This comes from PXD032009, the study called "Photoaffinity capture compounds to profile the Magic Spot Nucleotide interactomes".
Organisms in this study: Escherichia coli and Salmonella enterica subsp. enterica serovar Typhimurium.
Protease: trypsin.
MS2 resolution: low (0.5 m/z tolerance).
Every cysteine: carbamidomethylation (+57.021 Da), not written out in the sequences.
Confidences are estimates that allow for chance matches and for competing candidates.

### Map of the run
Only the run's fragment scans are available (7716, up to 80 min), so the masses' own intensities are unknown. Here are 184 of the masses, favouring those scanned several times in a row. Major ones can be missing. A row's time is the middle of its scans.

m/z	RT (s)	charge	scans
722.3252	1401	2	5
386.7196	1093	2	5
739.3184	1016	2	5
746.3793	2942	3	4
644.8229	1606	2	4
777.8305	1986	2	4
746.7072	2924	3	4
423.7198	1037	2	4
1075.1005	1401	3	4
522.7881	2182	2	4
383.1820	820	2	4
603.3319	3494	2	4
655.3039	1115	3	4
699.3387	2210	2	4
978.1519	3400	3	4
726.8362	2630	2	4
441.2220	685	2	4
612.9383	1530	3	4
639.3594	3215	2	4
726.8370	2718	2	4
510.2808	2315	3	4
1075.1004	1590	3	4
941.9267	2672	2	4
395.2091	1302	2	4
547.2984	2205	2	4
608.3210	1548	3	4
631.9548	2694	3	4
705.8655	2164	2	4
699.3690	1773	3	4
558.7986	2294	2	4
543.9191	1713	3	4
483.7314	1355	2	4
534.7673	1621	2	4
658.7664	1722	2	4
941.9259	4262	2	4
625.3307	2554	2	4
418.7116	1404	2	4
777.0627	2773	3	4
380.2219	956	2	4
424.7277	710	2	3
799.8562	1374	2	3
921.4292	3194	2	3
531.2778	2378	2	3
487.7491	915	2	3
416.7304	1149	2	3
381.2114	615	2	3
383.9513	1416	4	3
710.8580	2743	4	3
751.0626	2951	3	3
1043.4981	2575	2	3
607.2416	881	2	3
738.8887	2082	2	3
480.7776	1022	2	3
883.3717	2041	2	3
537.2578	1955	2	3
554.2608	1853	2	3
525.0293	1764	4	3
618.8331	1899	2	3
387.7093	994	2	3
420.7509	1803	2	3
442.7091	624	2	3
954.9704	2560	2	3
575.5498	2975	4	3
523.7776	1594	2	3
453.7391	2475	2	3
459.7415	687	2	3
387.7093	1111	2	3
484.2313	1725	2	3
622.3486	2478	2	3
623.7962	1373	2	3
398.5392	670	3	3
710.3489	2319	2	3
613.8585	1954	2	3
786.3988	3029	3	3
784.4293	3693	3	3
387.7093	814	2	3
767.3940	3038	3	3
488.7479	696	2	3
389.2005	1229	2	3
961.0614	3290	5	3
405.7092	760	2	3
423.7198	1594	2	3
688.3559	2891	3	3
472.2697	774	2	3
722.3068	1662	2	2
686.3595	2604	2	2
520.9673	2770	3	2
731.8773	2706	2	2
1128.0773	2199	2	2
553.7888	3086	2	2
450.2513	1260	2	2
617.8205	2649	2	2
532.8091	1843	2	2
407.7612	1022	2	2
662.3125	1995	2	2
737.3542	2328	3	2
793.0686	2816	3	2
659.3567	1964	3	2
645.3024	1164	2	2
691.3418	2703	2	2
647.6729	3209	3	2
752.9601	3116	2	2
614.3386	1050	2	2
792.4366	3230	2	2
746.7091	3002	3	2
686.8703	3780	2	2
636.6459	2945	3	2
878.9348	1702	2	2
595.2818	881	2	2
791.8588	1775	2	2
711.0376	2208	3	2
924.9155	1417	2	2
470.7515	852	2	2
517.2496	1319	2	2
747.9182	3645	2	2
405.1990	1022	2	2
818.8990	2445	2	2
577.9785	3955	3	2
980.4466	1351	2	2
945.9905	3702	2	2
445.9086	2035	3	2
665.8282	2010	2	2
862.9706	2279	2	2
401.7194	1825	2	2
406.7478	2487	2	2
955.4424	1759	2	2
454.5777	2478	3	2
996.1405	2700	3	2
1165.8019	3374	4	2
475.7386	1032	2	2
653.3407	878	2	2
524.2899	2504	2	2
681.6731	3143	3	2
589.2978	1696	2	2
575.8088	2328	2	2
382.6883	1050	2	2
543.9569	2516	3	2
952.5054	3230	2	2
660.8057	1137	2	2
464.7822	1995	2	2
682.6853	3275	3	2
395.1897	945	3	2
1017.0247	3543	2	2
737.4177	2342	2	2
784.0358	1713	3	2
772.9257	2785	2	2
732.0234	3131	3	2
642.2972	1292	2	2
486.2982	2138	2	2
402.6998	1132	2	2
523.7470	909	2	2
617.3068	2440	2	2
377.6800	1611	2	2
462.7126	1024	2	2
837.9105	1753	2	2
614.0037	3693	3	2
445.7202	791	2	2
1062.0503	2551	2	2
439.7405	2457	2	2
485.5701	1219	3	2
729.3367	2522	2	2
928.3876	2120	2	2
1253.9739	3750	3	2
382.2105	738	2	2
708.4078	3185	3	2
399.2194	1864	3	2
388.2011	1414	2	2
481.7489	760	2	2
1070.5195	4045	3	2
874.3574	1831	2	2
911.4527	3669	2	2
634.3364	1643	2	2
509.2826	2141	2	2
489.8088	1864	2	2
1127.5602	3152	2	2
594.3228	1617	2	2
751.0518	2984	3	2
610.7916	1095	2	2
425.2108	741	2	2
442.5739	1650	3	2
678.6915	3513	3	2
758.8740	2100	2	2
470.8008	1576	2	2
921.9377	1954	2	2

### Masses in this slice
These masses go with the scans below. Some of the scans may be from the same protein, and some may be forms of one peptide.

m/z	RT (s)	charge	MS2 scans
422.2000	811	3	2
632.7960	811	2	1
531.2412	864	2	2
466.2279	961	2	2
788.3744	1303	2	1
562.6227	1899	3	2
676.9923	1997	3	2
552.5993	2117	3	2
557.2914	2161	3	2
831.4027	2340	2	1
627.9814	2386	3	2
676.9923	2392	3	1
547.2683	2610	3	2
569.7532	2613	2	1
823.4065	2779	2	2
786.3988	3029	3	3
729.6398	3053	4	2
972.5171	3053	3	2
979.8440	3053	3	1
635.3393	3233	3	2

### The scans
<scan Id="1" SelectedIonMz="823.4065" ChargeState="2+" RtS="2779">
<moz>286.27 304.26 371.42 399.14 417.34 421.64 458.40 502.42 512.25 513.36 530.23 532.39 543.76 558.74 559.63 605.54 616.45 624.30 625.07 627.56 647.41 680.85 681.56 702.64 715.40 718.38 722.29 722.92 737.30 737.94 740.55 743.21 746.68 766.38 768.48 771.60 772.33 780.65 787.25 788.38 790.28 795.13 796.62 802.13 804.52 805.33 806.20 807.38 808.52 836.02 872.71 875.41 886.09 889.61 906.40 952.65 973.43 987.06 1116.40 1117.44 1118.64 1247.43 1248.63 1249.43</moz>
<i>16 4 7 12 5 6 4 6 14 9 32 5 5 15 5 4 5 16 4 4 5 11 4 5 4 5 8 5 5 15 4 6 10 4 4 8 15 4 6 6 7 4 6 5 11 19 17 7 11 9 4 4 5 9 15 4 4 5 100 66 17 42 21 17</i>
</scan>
Marked peaks:
- y7, 906.40
- y9 +PI, 1116.40
- y9²⁺, 558.74
- y10 +M, 1247.43
- y10²⁺, 624.30
- y11²⁺ +I, 680.85
- y12²⁺ +L, 737.30
- b3 +TAL, 286.27
- b4 +I, 399.14
- b5 +M, 530.23
- b7 +PI, 740.55
- b5-H2O, 512.25
- b7-H2O, 722.29
- y9 M+1, 1117.44
- y10 M+1, 1248.63
Leading candidate: TALIMPICNEDVNR - 99%

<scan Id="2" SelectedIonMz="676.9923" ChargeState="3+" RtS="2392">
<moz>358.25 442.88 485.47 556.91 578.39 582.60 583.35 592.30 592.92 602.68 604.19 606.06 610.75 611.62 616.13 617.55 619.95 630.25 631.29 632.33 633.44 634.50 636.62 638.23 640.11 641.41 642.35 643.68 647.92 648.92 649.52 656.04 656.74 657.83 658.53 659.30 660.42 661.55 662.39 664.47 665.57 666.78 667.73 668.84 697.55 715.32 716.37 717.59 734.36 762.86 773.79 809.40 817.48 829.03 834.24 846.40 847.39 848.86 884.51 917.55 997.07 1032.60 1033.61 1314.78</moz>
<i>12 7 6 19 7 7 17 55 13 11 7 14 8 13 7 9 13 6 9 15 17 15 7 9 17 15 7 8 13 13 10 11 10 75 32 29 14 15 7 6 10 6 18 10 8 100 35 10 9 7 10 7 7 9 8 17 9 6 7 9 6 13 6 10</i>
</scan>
Marked peaks:
- y7, 715.32
- y7²⁺, 358.25
- y8 +M, 846.40
- y9 +A, 917.55
- y10 +D, 1032.60
- b7²⁺, 442.88
- b9²⁺ +ID, 556.91
- b11²⁺ +AM, 657.83
- b13²⁺ +PI, 762.86
- b15²⁺ +AA, 834.24
- b10-H2O²⁺, 583.35
- b5 or b10²⁺, 592.30
- y7 M+1, 716.37
- y8 M+1, 847.39
- y10 M+1, 1033.61
Leading candidate: M(+15.99)NKTTEYIDAMPIAASEK - 90%

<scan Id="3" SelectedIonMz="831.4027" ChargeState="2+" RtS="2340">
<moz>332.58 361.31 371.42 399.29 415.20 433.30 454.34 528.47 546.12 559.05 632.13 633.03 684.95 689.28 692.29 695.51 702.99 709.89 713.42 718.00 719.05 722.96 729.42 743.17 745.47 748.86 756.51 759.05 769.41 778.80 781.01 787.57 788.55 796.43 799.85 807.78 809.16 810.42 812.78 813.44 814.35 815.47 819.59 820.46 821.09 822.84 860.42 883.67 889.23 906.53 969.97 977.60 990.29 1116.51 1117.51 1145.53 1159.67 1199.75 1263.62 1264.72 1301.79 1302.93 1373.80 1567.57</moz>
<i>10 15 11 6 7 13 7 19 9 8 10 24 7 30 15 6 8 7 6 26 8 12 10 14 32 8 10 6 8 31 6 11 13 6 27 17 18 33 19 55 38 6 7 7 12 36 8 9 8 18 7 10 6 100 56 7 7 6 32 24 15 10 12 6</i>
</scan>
Relative to scan 1, this peptide measures about 15.99 Da heavier. Shared peaks include that scan's b4, y7, y9 and y9²⁺. Moved by the same mass, divided by the ion's charge: scan 1's b5 to 546.12, b7 to 756.51, y10 to 1263.62, y11²⁺ to 689.28, y12²⁺ to 745.47.
Marked peaks:
- y7, 906.53
- y9 +PI, 1116.51
- y9²⁺, 559.05
- y10 +M(+15.99), 1263.62
- y11²⁺ +I, 689.28
- y12²⁺ +L, 745.47
- y13²⁺ +A, 781.01
- b4, 399.29
- b5 +M(+15.99), 546.12
- b7 +PI, 756.51
- b10 +CNE, 1159.67
- b12 +DV, 1373.80
- y6-NH3, 729.42
- b5-H2O, 528.47
- a4, 371.42
- y5 or y10²⁺, 632.13
- precursor-H2O²⁺, 822.84
- y9 M+1, 1117.51
- y10 M+1, 1264.72
Leading candidate: TALIM(+15.99)PICNEDVNR - 99%

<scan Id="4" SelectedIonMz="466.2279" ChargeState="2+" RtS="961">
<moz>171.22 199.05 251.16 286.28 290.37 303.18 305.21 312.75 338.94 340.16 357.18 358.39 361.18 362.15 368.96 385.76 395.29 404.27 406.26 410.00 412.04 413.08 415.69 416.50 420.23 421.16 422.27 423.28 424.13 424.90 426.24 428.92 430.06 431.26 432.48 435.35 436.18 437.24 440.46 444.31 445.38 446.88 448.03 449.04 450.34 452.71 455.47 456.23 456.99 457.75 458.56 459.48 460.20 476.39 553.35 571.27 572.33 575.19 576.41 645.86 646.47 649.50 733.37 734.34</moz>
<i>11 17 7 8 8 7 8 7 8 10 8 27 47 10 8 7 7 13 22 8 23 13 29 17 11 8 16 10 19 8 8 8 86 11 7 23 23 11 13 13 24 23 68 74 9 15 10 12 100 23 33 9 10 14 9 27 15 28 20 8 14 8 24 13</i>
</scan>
Marked peaks:
- y3 +ERG, 361.18
- y5 +VD, 575.19
- y7 +SA, 733.37
- y8²⁺ +P, 415.69
- b2 +TP, 199.05
- b3 +S, 286.28
- b4 +A, 357.18
- b5 +V, 456.23
- b6 +D, 571.27
- precursor-H2O²⁺, 456.99
- y3 M+1, 362.15
- y7 M+1, 734.34
Leading candidate: TPSAVDERG - 99%

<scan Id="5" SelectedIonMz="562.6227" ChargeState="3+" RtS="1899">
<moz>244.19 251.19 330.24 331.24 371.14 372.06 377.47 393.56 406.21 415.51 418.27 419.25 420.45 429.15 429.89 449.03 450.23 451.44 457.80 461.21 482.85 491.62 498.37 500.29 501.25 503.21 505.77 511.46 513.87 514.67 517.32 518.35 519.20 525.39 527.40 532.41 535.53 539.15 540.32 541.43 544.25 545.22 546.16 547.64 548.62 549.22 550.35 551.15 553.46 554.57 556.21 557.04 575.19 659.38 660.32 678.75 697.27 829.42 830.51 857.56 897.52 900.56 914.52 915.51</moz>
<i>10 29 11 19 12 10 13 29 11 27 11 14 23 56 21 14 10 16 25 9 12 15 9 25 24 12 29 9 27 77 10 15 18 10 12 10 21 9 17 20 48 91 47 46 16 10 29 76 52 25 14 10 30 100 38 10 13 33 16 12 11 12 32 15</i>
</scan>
Marked peaks:
- y2 +PK, 244.19
- y3 +S, 331.24
- y4 +S, 418.27
- y6 +IQ, 659.38
- y8 +GI, 829.42
- y8²⁺, 415.51
- y9 +A, 900.56
- y11²⁺ +PN, 556.21
- b4, 461.21
- b5 +N, 575.19
- b8²⁺ +PNA, 429.15
- b9 +G, 914.52
- b9²⁺, 457.80
- b10²⁺ +I, 514.67
- y6 M+1, 660.32
- y8 M+1, 830.51
- b9 M+1, 915.51
Leading candidate: LM(+15.99)EANPNAGIIQSSPK - 99%

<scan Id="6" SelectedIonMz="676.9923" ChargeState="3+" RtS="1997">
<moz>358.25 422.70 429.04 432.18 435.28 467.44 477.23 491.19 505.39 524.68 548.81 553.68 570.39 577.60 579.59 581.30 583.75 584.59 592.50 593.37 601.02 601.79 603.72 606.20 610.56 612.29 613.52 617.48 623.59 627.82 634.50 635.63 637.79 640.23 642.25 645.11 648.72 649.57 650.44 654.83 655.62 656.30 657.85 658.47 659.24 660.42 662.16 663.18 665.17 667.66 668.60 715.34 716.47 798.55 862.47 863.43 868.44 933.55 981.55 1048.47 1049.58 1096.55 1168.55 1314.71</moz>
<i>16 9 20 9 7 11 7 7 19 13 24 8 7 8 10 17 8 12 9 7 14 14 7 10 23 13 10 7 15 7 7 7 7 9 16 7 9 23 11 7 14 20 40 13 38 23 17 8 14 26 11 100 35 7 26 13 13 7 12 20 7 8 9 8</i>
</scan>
Same precursor as scan 2, but 7 min earlier. A modification may sit on another residue here, which would move the fragments between the two sites. Recurring here: scan 2's b11²⁺, y7 and y7²⁺.
Marked peaks:
- y5, 505.39
- y7 +PI, 715.34
- y7²⁺, 358.25
- y8 +M(+15.99), 862.47
- y9 +A, 933.55
- y9²⁺, 467.44
- y10 +D, 1048.47
- y10²⁺, 524.68
- y11²⁺ +I, 581.30
- b7, 868.44
- b8 +I, 981.55
- b8²⁺, 491.19
- b9 +D, 1096.55
- b9²⁺, 548.81
- b10²⁺ +A, 584.59
- b11 +M(+15.99), 1314.71
- b11²⁺, 657.85
- b14²⁺ +PIA, 798.55
- y7 M+1, 716.47
- y8 M+1, 863.43
- y10 M+1, 1049.58
Leading candidate: MNKTTEYIDAM(+15.99)PIAASEK - 90%

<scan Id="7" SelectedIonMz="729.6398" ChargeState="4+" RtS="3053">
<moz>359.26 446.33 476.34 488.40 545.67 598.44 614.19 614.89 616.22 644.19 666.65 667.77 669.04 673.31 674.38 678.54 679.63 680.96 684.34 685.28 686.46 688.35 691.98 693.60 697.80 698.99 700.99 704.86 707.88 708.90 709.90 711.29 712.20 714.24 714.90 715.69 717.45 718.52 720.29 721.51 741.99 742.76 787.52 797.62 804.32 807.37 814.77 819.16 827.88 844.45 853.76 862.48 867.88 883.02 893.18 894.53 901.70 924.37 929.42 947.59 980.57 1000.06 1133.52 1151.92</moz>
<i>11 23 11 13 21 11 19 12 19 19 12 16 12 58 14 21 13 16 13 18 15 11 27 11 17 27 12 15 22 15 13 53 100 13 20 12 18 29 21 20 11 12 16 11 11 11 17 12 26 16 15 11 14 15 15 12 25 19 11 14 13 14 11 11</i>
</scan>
Marked peaks:
- y3 +LVK, 359.26
- y4 +S, 446.33
- y7 +GAV, 673.31
- y17²⁺, 787.52
- y19²⁺ +ID, 901.70
- y6 or y13²⁺, 616.22
- y7 M+1, 674.38
Leading candidate: ATTITSGGTPVQIDNTAGSATANLGAVSLVK - 90%

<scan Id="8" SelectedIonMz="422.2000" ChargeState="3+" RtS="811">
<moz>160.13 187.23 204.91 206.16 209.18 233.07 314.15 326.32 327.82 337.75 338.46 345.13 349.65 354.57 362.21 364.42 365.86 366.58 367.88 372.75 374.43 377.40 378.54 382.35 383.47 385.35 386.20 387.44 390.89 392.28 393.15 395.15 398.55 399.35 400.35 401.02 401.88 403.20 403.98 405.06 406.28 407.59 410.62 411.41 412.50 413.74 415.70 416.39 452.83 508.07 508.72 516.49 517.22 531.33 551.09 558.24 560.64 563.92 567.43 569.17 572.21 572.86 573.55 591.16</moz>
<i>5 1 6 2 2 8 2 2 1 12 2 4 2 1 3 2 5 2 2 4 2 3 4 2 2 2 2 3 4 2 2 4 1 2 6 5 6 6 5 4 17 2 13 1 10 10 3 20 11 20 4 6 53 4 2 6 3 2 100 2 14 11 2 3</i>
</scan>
Marked peaks:
- y7²⁺, 337.75
- y9²⁺ +DD, 452.83
- y10²⁺ +Q, 517.22
- y11²⁺ +T, 567.43
- b2 +MT, 233.07
- b5 +QDD, 591.16
Leading candidate: MTQDDAADKAAK - 99%

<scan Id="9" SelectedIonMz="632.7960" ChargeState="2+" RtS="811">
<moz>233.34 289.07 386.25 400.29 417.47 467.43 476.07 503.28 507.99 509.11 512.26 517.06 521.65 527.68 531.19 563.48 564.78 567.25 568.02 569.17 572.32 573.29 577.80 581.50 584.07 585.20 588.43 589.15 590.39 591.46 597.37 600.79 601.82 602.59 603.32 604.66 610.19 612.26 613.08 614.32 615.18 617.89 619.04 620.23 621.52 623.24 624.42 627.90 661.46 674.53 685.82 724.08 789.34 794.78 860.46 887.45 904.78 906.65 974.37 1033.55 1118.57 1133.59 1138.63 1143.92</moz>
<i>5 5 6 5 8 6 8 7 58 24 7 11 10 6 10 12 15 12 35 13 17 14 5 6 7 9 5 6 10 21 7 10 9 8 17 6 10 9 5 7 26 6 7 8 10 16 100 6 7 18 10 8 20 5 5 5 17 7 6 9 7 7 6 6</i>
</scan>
Same neutral mass as scan 8, in a different charge state and at about the same time. Shared peaks include scan 8's b2, b5 and y10²⁺.
Marked peaks:
- y4, 417.47
- y6 +AD, 603.32
- y7 +A, 674.53
- y8 +D, 789.34
- y9 +D, 904.78
- y10²⁺ +Q, 517.06
- y11 +T, 1133.59
- b2 +MT, 233.34
- b4 +QD, 476.07
- b5 +D, 591.46
- b11, 1118.57
- y4-NH3, 400.29
- y9-NH3, 887.45
- y10-H2O²⁺, 507.99
- a5, 563.48
Leading candidate: MTQDDAADKAAK - 99%

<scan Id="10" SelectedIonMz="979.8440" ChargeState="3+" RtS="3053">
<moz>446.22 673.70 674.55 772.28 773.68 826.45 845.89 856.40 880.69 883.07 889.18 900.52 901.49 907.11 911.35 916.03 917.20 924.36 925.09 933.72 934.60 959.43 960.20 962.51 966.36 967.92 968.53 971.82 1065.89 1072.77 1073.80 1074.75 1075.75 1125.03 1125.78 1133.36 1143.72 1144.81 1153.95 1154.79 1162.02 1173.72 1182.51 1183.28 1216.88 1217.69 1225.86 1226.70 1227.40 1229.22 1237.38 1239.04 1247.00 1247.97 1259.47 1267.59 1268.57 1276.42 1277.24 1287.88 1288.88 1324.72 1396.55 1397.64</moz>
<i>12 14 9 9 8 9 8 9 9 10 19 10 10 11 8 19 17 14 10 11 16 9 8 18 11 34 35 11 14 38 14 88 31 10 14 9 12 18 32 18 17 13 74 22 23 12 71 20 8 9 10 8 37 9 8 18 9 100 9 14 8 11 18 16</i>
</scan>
Marked peaks:
- y4, 446.22
- y9, 900.52
- y10 +A, 971.82
- y11 +T, 1072.77
- y12 +A, 1143.72
- y14 +GS, 1287.88
- y18²⁺, 856.40
- y22²⁺, 1074.75
- y23²⁺ +T, 1125.03
- y24²⁺ +G, 1153.95
- y25²⁺ +G, 1182.51
- y26²⁺ +S, 1225.86
- y27²⁺ +T, 1276.42
- b13, 1227.40
- b20²⁺, 933.72
- b24²⁺, 1133.36
- b25²⁺ +G, 1162.02
- b27²⁺ +AV, 1247.00
- b30²⁺ +SLV, 1396.55
- b11-H2O, 968.53
- y11 M+1, 1073.80
- y14 M+1, 1288.88
Leading candidate: ATTITSGGTPVQIDNTAGSATANLGAVSLVK with a sodium ion in place of a proton (+21.982 Da) (unlocalised) - 40%; alternatively none of these - 60%

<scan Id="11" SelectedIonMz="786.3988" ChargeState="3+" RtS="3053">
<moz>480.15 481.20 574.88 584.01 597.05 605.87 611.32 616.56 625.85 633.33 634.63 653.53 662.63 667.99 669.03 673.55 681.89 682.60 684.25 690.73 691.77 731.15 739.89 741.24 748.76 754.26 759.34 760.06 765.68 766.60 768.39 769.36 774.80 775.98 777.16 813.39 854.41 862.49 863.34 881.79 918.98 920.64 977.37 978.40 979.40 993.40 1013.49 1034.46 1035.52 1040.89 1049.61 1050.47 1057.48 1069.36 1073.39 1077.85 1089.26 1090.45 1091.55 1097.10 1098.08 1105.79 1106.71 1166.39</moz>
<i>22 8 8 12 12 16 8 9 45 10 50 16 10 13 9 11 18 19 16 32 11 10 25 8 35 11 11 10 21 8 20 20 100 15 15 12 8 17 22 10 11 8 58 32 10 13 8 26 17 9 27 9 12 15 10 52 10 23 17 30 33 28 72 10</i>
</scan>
Marked peaks: nothing assigned
Leading candidate: not identified

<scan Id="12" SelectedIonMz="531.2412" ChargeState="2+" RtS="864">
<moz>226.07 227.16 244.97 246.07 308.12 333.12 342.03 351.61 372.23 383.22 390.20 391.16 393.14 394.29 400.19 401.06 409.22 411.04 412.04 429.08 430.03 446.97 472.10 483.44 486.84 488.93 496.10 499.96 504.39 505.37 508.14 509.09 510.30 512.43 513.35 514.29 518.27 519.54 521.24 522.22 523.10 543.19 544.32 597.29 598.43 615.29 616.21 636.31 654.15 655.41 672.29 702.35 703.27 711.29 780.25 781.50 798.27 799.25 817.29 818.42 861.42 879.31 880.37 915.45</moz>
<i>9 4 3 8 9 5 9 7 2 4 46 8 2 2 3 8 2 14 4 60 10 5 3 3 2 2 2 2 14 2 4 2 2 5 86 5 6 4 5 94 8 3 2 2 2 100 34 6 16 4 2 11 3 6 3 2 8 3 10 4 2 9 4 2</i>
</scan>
Marked peaks:
- y2 +VK, 246.07
- y3 +S, 333.12
- y4 +G, 390.20
- y5 +Q, 518.27
- y6 +P, 615.29
- y6²⁺, 308.12
- y7 +S, 702.35
- y7²⁺, 351.61
- y8 +D, 817.29
- b2 +ED, 244.97
- b4 +DS, 446.97
- y4-H2O, 372.23
- y6-H2O, 597.29
- b3-H2O, 342.03
- b4-H2O, 429.08
- b6-H2O, 654.15
- b7-H2O, 711.29
- b8-H2O, 798.27
- precursor-H2O²⁺, 522.22
- y4 M+1, 391.16
- b4-H2O M+1, 430.03
- y6 M+1, 616.21
- y7 M+1, 703.27
- y8 M+1, 818.42
Leading candidate: EDDSPQGSVK - 99%

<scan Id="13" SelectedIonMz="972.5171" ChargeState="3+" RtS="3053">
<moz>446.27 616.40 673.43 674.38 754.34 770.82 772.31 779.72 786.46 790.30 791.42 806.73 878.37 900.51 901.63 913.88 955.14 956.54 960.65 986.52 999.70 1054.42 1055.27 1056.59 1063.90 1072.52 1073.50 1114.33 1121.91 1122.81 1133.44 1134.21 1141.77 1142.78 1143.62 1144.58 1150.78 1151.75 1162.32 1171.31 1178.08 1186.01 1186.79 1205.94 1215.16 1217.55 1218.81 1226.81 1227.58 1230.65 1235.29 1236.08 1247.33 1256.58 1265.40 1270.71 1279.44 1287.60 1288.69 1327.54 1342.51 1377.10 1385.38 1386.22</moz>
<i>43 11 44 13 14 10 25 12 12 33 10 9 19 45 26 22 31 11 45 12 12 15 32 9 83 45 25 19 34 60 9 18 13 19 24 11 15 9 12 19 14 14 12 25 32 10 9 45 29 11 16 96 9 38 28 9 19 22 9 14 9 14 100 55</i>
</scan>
Marked peaks:
- y4, 446.27
- y6 +AV, 616.40
- y7 +G, 673.43
- y8 +L, 786.46
- y9 +N, 900.51
- y11 +TA, 1072.52
- y12 +A, 1143.62
- y13 +S, 1230.65
- y14 +G, 1287.60
- y22²⁺, 1063.90
- y23²⁺ +T, 1114.33
- y24²⁺ +G, 1142.78
- y25²⁺ +G, 1171.31
- y27²⁺ +TS, 1265.40
- b9, 790.30
- b11 +PV, 986.52
- b14 +QID, 1342.51
- b24²⁺, 1121.91
- b25²⁺ +G, 1150.78
- b26²⁺ +A, 1186.01
- b27²⁺ +V, 1236.08
- b28²⁺ +S, 1279.44
- b30²⁺ +LV, 1385.38
- b9-H2O, 772.31
- b23-H2O²⁺, 1056.59
- b25-H2O²⁺, 1141.77
- b27-H2O²⁺, 1226.81
- y7 M+1, 674.38
- b9 M+1, 791.42
- y11 M+1, 1073.50
- y12 M+1, 1144.58
- y14 M+1, 1288.69
Leading candidate: ATTITSGGTPVQIDNTAGSATANLGAVSLVK - 99%

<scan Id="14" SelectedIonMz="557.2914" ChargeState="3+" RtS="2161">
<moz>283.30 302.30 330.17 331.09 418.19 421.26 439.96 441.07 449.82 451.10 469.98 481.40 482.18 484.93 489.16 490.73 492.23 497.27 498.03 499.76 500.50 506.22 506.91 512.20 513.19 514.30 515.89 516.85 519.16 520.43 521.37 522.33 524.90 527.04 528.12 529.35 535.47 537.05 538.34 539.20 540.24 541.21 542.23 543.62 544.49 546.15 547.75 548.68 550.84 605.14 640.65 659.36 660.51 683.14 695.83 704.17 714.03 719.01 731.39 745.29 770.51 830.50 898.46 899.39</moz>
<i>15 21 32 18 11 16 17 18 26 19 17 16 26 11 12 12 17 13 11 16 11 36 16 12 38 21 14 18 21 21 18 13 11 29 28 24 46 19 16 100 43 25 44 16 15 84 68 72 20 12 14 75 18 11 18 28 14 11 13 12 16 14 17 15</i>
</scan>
Relative to scan 5, the neutral mass is about 15.99 Da lighter. The peaks in common include scan 5's y4 and y6. Shifted by that mass, divided by the ion's charge: scan 5's b8²⁺ to 421.26, b9 to 898.46, b9²⁺ to 449.82, b10²⁺ to 506.22.
Marked peaks:
- y4, 418.19
- y5 +Q, 546.15
- y6 +I, 659.36
- y6²⁺, 330.17
- y9²⁺ +AGI, 451.10
- b8²⁺, 421.26
- b9 +G, 898.46
- b9²⁺, 449.82
- b10²⁺ +I, 506.22
- b5-NH3, 542.23
- y6 M+1, 660.51
Leading candidate: LMEANPNAGIIQSSPK - 90%

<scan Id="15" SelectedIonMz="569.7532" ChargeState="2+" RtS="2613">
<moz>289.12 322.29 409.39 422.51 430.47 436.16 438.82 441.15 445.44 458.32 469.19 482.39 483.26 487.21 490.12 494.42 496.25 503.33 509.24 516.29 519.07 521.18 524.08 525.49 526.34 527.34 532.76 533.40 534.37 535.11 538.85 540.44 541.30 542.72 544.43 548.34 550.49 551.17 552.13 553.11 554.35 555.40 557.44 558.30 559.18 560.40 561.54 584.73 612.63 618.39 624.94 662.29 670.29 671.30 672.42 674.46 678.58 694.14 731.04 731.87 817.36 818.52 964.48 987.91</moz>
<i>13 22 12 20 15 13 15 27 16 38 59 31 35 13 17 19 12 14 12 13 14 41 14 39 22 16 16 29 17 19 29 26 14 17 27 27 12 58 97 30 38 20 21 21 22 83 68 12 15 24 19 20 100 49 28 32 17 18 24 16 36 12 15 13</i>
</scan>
Marked peaks:
- y3 +PWR, 458.32
- y5 +PD, 670.29
- y6 +F, 817.36
- y6²⁺, 409.39
- b3 +SSM(+15.99), 322.29
- b4 +F, 469.19
- y7 or b8, 964.48
- precursor-H2O²⁺, 560.40
- y5 M+1, 671.30
- y6 M+1, 818.52
Leading candidate: SSM(+15.99)FPDPWR - 99%

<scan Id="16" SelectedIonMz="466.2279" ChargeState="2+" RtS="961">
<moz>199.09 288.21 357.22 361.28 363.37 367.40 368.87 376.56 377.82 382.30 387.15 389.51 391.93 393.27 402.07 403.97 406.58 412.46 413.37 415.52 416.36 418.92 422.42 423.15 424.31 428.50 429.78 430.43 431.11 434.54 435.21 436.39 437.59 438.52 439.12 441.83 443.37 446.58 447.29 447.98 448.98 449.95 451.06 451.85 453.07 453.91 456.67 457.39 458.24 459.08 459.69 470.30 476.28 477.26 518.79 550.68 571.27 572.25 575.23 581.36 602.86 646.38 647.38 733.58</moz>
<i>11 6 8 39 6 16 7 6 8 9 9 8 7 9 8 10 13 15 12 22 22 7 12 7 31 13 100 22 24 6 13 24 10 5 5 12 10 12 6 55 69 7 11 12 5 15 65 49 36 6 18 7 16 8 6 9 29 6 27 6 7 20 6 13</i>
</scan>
Same precursor as scan 4 and at about the same time. The peaks in common include that scan's b2, b4, b6, y3, y5 and y7.
Marked peaks:
- y3 +ERG, 361.28
- y4 +D, 476.28
- y5 +V, 575.23
- y5²⁺, 288.21
- y6 +A, 646.38
- y7 +S, 733.58
- y7²⁺, 367.40
- b2 +TP, 199.09
- b4 +SA, 357.22
- b6 +VD, 571.27
- precursor-H2O²⁺, 457.39
- b6 M+1, 572.25
- y6 M+1, 647.38
Leading candidate: TPSAVDERG - 99%

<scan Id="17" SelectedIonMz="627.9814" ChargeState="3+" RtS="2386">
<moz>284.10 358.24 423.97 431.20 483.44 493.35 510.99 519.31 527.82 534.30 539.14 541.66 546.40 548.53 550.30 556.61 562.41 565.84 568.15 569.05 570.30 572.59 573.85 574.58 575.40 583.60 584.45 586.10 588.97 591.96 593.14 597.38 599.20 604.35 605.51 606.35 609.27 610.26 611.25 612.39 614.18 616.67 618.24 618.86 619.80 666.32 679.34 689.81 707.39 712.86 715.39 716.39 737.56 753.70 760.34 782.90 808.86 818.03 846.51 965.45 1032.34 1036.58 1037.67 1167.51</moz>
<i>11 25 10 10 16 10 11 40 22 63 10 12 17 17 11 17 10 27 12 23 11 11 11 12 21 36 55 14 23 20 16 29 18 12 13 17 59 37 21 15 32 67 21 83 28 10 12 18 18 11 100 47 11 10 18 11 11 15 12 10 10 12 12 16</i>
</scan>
Against scan 2, the neutral mass is about 147.03 Da lighter. Recurring here: that scan's y7, y7²⁺, y8 and y10. Shifted by that mass, divided by the ion's charge: that scan's b9²⁺ to 483.44 (b8²⁺ here), b11²⁺ to 584.45 (b10²⁺ here), b15²⁺ to 760.34 (b14²⁺ here).
Marked peaks:
- y6, 618.24
- y7 +P, 715.39
- y7²⁺, 358.24
- y8 +M, 846.51
- y8²⁺, 423.97
- y10 +DA, 1032.34
- b8, 965.45
- b8²⁺, 483.44
- b9 +A, 1036.58
- b10 +M, 1167.51
- b10²⁺, 584.45
- b14²⁺, 760.34
- b10-H2O²⁺, 575.40
- y7 M+1, 716.39
Leading candidate: NKTTEYIDAMPIAASEK - 99%

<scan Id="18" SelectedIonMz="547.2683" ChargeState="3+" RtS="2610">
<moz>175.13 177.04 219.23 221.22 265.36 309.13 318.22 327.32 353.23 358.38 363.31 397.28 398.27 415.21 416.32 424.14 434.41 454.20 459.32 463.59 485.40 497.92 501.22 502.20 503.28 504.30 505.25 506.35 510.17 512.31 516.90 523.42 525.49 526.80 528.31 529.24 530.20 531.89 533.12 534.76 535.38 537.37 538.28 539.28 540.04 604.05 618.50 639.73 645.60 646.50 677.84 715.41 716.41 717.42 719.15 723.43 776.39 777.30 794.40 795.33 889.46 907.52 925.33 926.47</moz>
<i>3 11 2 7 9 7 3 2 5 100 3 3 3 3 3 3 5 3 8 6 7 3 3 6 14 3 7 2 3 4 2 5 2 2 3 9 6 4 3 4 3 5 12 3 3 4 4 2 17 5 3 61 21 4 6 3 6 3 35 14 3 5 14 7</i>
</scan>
Against scan 17, this peptide measures about 242.14 Da lighter. The peaks in common include scan 17's y7 and y7²⁺. Shifted by that mass: scan 17's b8 to 723.43 (b6 here), b9 to 794.40 (b7 here), b10 to 925.33 (b8 here).
Marked peaks:
- y3 +SEK, 363.31
- y5 +AA, 505.25
- y7 +PI, 715.41
- y7²⁺, 358.38
- y9²⁺ +AM, 459.32
- y10²⁺ +D, 516.90
- b6, 723.43
- b7 +A, 794.40
- b8 +M, 925.33
- a2, 175.13
- y5 M+1, 506.35
- y7 M+1, 716.41
- b7 M+1, 795.33
- b8 M+1, 926.47
Leading candidate: TTEYIDAMPIAASEK - 99%

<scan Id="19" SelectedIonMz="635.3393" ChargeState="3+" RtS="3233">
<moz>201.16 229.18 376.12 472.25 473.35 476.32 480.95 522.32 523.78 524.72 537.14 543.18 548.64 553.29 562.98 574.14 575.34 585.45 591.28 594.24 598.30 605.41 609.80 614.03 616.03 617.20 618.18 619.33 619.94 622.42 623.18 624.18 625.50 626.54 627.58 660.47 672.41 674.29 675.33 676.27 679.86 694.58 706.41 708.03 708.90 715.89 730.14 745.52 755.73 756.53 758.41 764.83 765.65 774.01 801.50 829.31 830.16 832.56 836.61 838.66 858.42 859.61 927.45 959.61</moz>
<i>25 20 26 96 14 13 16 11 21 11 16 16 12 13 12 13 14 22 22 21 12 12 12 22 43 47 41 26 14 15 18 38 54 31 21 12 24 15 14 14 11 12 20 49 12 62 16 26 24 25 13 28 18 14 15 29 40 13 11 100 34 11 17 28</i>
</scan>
Marked peaks:
- y4, 472.25
- y5 +L, 585.45
- y6 +S, 672.41
- y7 +E, 801.50
- y8 +G, 858.42
- y9 +T, 959.61
- y10²⁺ +L, 537.14
- y12²⁺ +AS, 616.03
- y13²⁺ +Q, 679.86
- y16²⁺ +FVA, 838.66
- b2 +DL, 229.18
- b3 +F, 376.12
- b6 +VAQ, 674.29
- b7 +A, 745.52
- b8 +S, 832.56
- b10²⁺ +LT, 523.78
- b12²⁺ +GE, 617.20
- b13²⁺ +S, 660.47
- b14-H2O²⁺, 708.03
- a2, 201.16
- y8 M+1, 859.61
Leading candidate: DLFVAQASLTGESLPVEK - 99%

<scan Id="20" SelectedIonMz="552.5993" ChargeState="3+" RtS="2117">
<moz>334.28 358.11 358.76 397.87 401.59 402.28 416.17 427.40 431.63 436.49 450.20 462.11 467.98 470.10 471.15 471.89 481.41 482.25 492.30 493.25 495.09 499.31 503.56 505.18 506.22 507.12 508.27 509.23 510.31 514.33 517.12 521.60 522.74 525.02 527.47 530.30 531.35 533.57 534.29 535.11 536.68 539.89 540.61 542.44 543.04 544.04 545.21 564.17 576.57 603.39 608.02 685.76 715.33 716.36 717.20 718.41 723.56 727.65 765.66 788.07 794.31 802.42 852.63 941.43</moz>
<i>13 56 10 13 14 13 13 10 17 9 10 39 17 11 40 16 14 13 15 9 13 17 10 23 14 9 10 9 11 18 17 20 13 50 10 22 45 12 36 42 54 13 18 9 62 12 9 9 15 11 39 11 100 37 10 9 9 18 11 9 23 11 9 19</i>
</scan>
Compared with scan 18, this peptide measures about 15.99 Da heavier. The peaks in common include scan 18's b7, y5, y7 and y7²⁺. Shifted by that mass, divided by the ion's charge: scan 18's b8 to 941.43, y10²⁺ to 525.02.
Marked peaks:
- y5, 505.18
- y7 +PI, 715.33
- y7²⁺, 358.11
- y8²⁺ +M(+15.99), 431.63
- y10²⁺ +DA, 525.02
- b4, 495.09
- b7 +IDA, 794.31
- b7²⁺, 397.87
- b8 +M(+15.99), 941.43
- b8²⁺, 471.15
- y4-H2O, 416.17
- b8-H2O²⁺, 462.11
- y7 M+1, 716.36
Leading candidate: TTEYIDAM(+15.99)PIAASEK - 99%

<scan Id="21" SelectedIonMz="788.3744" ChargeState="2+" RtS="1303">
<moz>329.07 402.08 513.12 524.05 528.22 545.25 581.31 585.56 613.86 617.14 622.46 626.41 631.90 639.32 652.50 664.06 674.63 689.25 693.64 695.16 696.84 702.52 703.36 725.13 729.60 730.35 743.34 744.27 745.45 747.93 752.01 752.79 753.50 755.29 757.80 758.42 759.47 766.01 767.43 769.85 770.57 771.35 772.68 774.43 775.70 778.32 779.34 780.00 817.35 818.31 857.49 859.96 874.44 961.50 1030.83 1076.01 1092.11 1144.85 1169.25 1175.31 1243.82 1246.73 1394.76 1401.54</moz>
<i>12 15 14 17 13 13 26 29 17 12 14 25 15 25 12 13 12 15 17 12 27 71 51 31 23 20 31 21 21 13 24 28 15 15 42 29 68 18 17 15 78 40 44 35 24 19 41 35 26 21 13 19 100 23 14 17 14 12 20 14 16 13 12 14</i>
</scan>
Relative to scan 12, this peptide measures about 514.27 Da heavier. The peaks in common include scan 12's y7 and y8. Shifted by that mass: that scan's b2 to 759.47 (b6 here), b4 to 961.50 (b8 here).
Marked peaks:
- y7, 702.52
- y8 +D, 817.35
- b6, 759.47
- b7 +D, 874.44
- b8 +S, 961.50
- b11²⁺ +PQG, 622.46
- b5-H2O, 626.41
- b7-NH3, 857.49
- precursor-H2O²⁺, 779.34
Leading candidate: TWAREDDSPQGSVK - 90%

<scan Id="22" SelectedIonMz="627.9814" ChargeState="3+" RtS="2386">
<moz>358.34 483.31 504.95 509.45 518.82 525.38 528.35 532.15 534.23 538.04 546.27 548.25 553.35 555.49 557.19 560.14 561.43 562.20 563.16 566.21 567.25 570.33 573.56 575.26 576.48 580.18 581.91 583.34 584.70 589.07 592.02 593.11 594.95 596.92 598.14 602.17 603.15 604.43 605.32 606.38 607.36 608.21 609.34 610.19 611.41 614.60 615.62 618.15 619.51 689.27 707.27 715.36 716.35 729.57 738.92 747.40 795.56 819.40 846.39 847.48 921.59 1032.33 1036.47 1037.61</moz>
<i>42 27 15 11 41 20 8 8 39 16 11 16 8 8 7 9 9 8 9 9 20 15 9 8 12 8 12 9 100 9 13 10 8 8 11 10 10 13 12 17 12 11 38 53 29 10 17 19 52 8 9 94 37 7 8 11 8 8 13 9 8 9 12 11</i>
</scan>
Same precursor as scan 17 and at about the same time. Recurring here: scan 17's b8²⁺, b9, b10²⁺, y6, y7, y7²⁺, y8 and y10.
Marked peaks:
- y6, 618.15
- y7 +P, 715.36
- y7²⁺, 358.34
- y8 +M, 846.39
- y10 +DA, 1032.33
- b8²⁺, 483.31
- b9 +A, 1036.47
- b9²⁺, 518.82
- b10²⁺ +M, 584.70
- b12²⁺ +PI, 689.27
- b5-NH3, 557.19
- y7 M+1, 716.35
- y8 M+1, 847.48
Leading candidate: NKTTEYIDAMPIAASEK - 90%

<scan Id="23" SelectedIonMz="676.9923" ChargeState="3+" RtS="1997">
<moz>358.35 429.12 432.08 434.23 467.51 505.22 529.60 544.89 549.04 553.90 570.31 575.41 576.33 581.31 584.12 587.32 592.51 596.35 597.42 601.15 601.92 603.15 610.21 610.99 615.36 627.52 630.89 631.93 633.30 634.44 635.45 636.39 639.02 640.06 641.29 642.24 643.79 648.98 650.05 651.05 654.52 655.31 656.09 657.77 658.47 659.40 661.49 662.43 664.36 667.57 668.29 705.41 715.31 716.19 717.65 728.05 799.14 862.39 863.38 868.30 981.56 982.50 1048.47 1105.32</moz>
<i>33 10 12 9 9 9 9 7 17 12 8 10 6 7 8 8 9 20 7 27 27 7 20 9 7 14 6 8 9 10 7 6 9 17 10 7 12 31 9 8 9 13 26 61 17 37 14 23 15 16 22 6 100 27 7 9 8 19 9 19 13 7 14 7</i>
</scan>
The same precursor as scan 2, but 7 min earlier. A modification may sit on another residue here, which would move the fragments between the two sites. The peaks in common include scan 2's b11²⁺, y7 and y7²⁺.
Marked peaks:
- y4, 434.23
- y5 +A, 505.22
- y7 +PI, 715.31
- y7²⁺, 358.35
- y8 +M(+15.99), 862.39
- y9²⁺ +A, 467.51
- y10 +D, 1048.47
- y11²⁺ +I, 581.31
- b6, 705.41
- b7 +Y, 868.30
- b8 +I, 981.56
- b9²⁺ +D, 549.04
- b10²⁺ +A, 584.12
- b11²⁺ +M(+15.99), 657.77
- b10-H2O²⁺, 575.41
- b11-H2O²⁺, 648.98
- y7 M+1, 716.19
- y8 M+1, 863.38
- b8 M+1, 982.50
Leading candidate: MNKTTEYIDAM(+15.99)PIAASEK - 99%

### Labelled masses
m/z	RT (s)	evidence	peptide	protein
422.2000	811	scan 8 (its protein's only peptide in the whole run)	MTQDDAADKAAK	dtpA (rests on one peptide)
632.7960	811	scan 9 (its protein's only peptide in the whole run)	MTQDDAADKAAK	dtpA (rests on one peptide)
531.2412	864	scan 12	EDDSPQGSVK	mdoH
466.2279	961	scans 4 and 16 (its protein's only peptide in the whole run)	TPSAVDERG	ygjV (rests on one peptide)
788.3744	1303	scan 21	TWAREDDSPQGSVK	mdoH
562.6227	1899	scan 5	LM(+15.99)EANPNAGIIQSSPK	mdoH
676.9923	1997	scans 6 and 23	MNKTTEYIDAM(+15.99)PIAASEK	mdoH
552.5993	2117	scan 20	TTEYIDAM(+15.99)PIAASEK	mdoH
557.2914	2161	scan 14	LMEANPNAGIIQSSPK	mdoH
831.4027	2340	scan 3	TALIM(+15.99)PICNEDVNR	mdoH
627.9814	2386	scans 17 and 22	NKTTEYIDAMPIAASEK	mdoH
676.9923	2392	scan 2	M(+15.99)NKTTEYIDAMPIAASEK	mdoH
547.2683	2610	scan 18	TTEYIDAMPIAASEK	mdoH
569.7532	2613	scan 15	SSM(+15.99)FPDPWR	mdoH
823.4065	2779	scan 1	TALIMPICNEDVNR	mdoH
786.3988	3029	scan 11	unassigned	-
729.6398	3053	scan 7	ATTITSGGTPVQIDNTAGSATANLGAVSLVK	fliC
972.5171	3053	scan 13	ATTITSGGTPVQIDNTAGSATANLGAVSLVK	fliC
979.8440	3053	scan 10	ATTITSGGTPVQIDNTAGSATANLGAVSLVK with a sodium ion in place of a proton (+21.982 Da); the site is not settled (only a guess)	fliC, if the peptide is right
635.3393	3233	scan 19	DLFVAQASLTGESLPVEK	mgtA

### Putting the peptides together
- Scans 1, 2, 3, 5, 6, 12, 14, 15, 17, 18, 20, 21, 22 and 23: 8 peptides of Glucans biosynthesis glucosyltransferase H (mdoH, P62518, Escherichia coli). These scans cover residues 1-18, 39-52, 87-95, 244-257 and 362-377 of its 847 residues.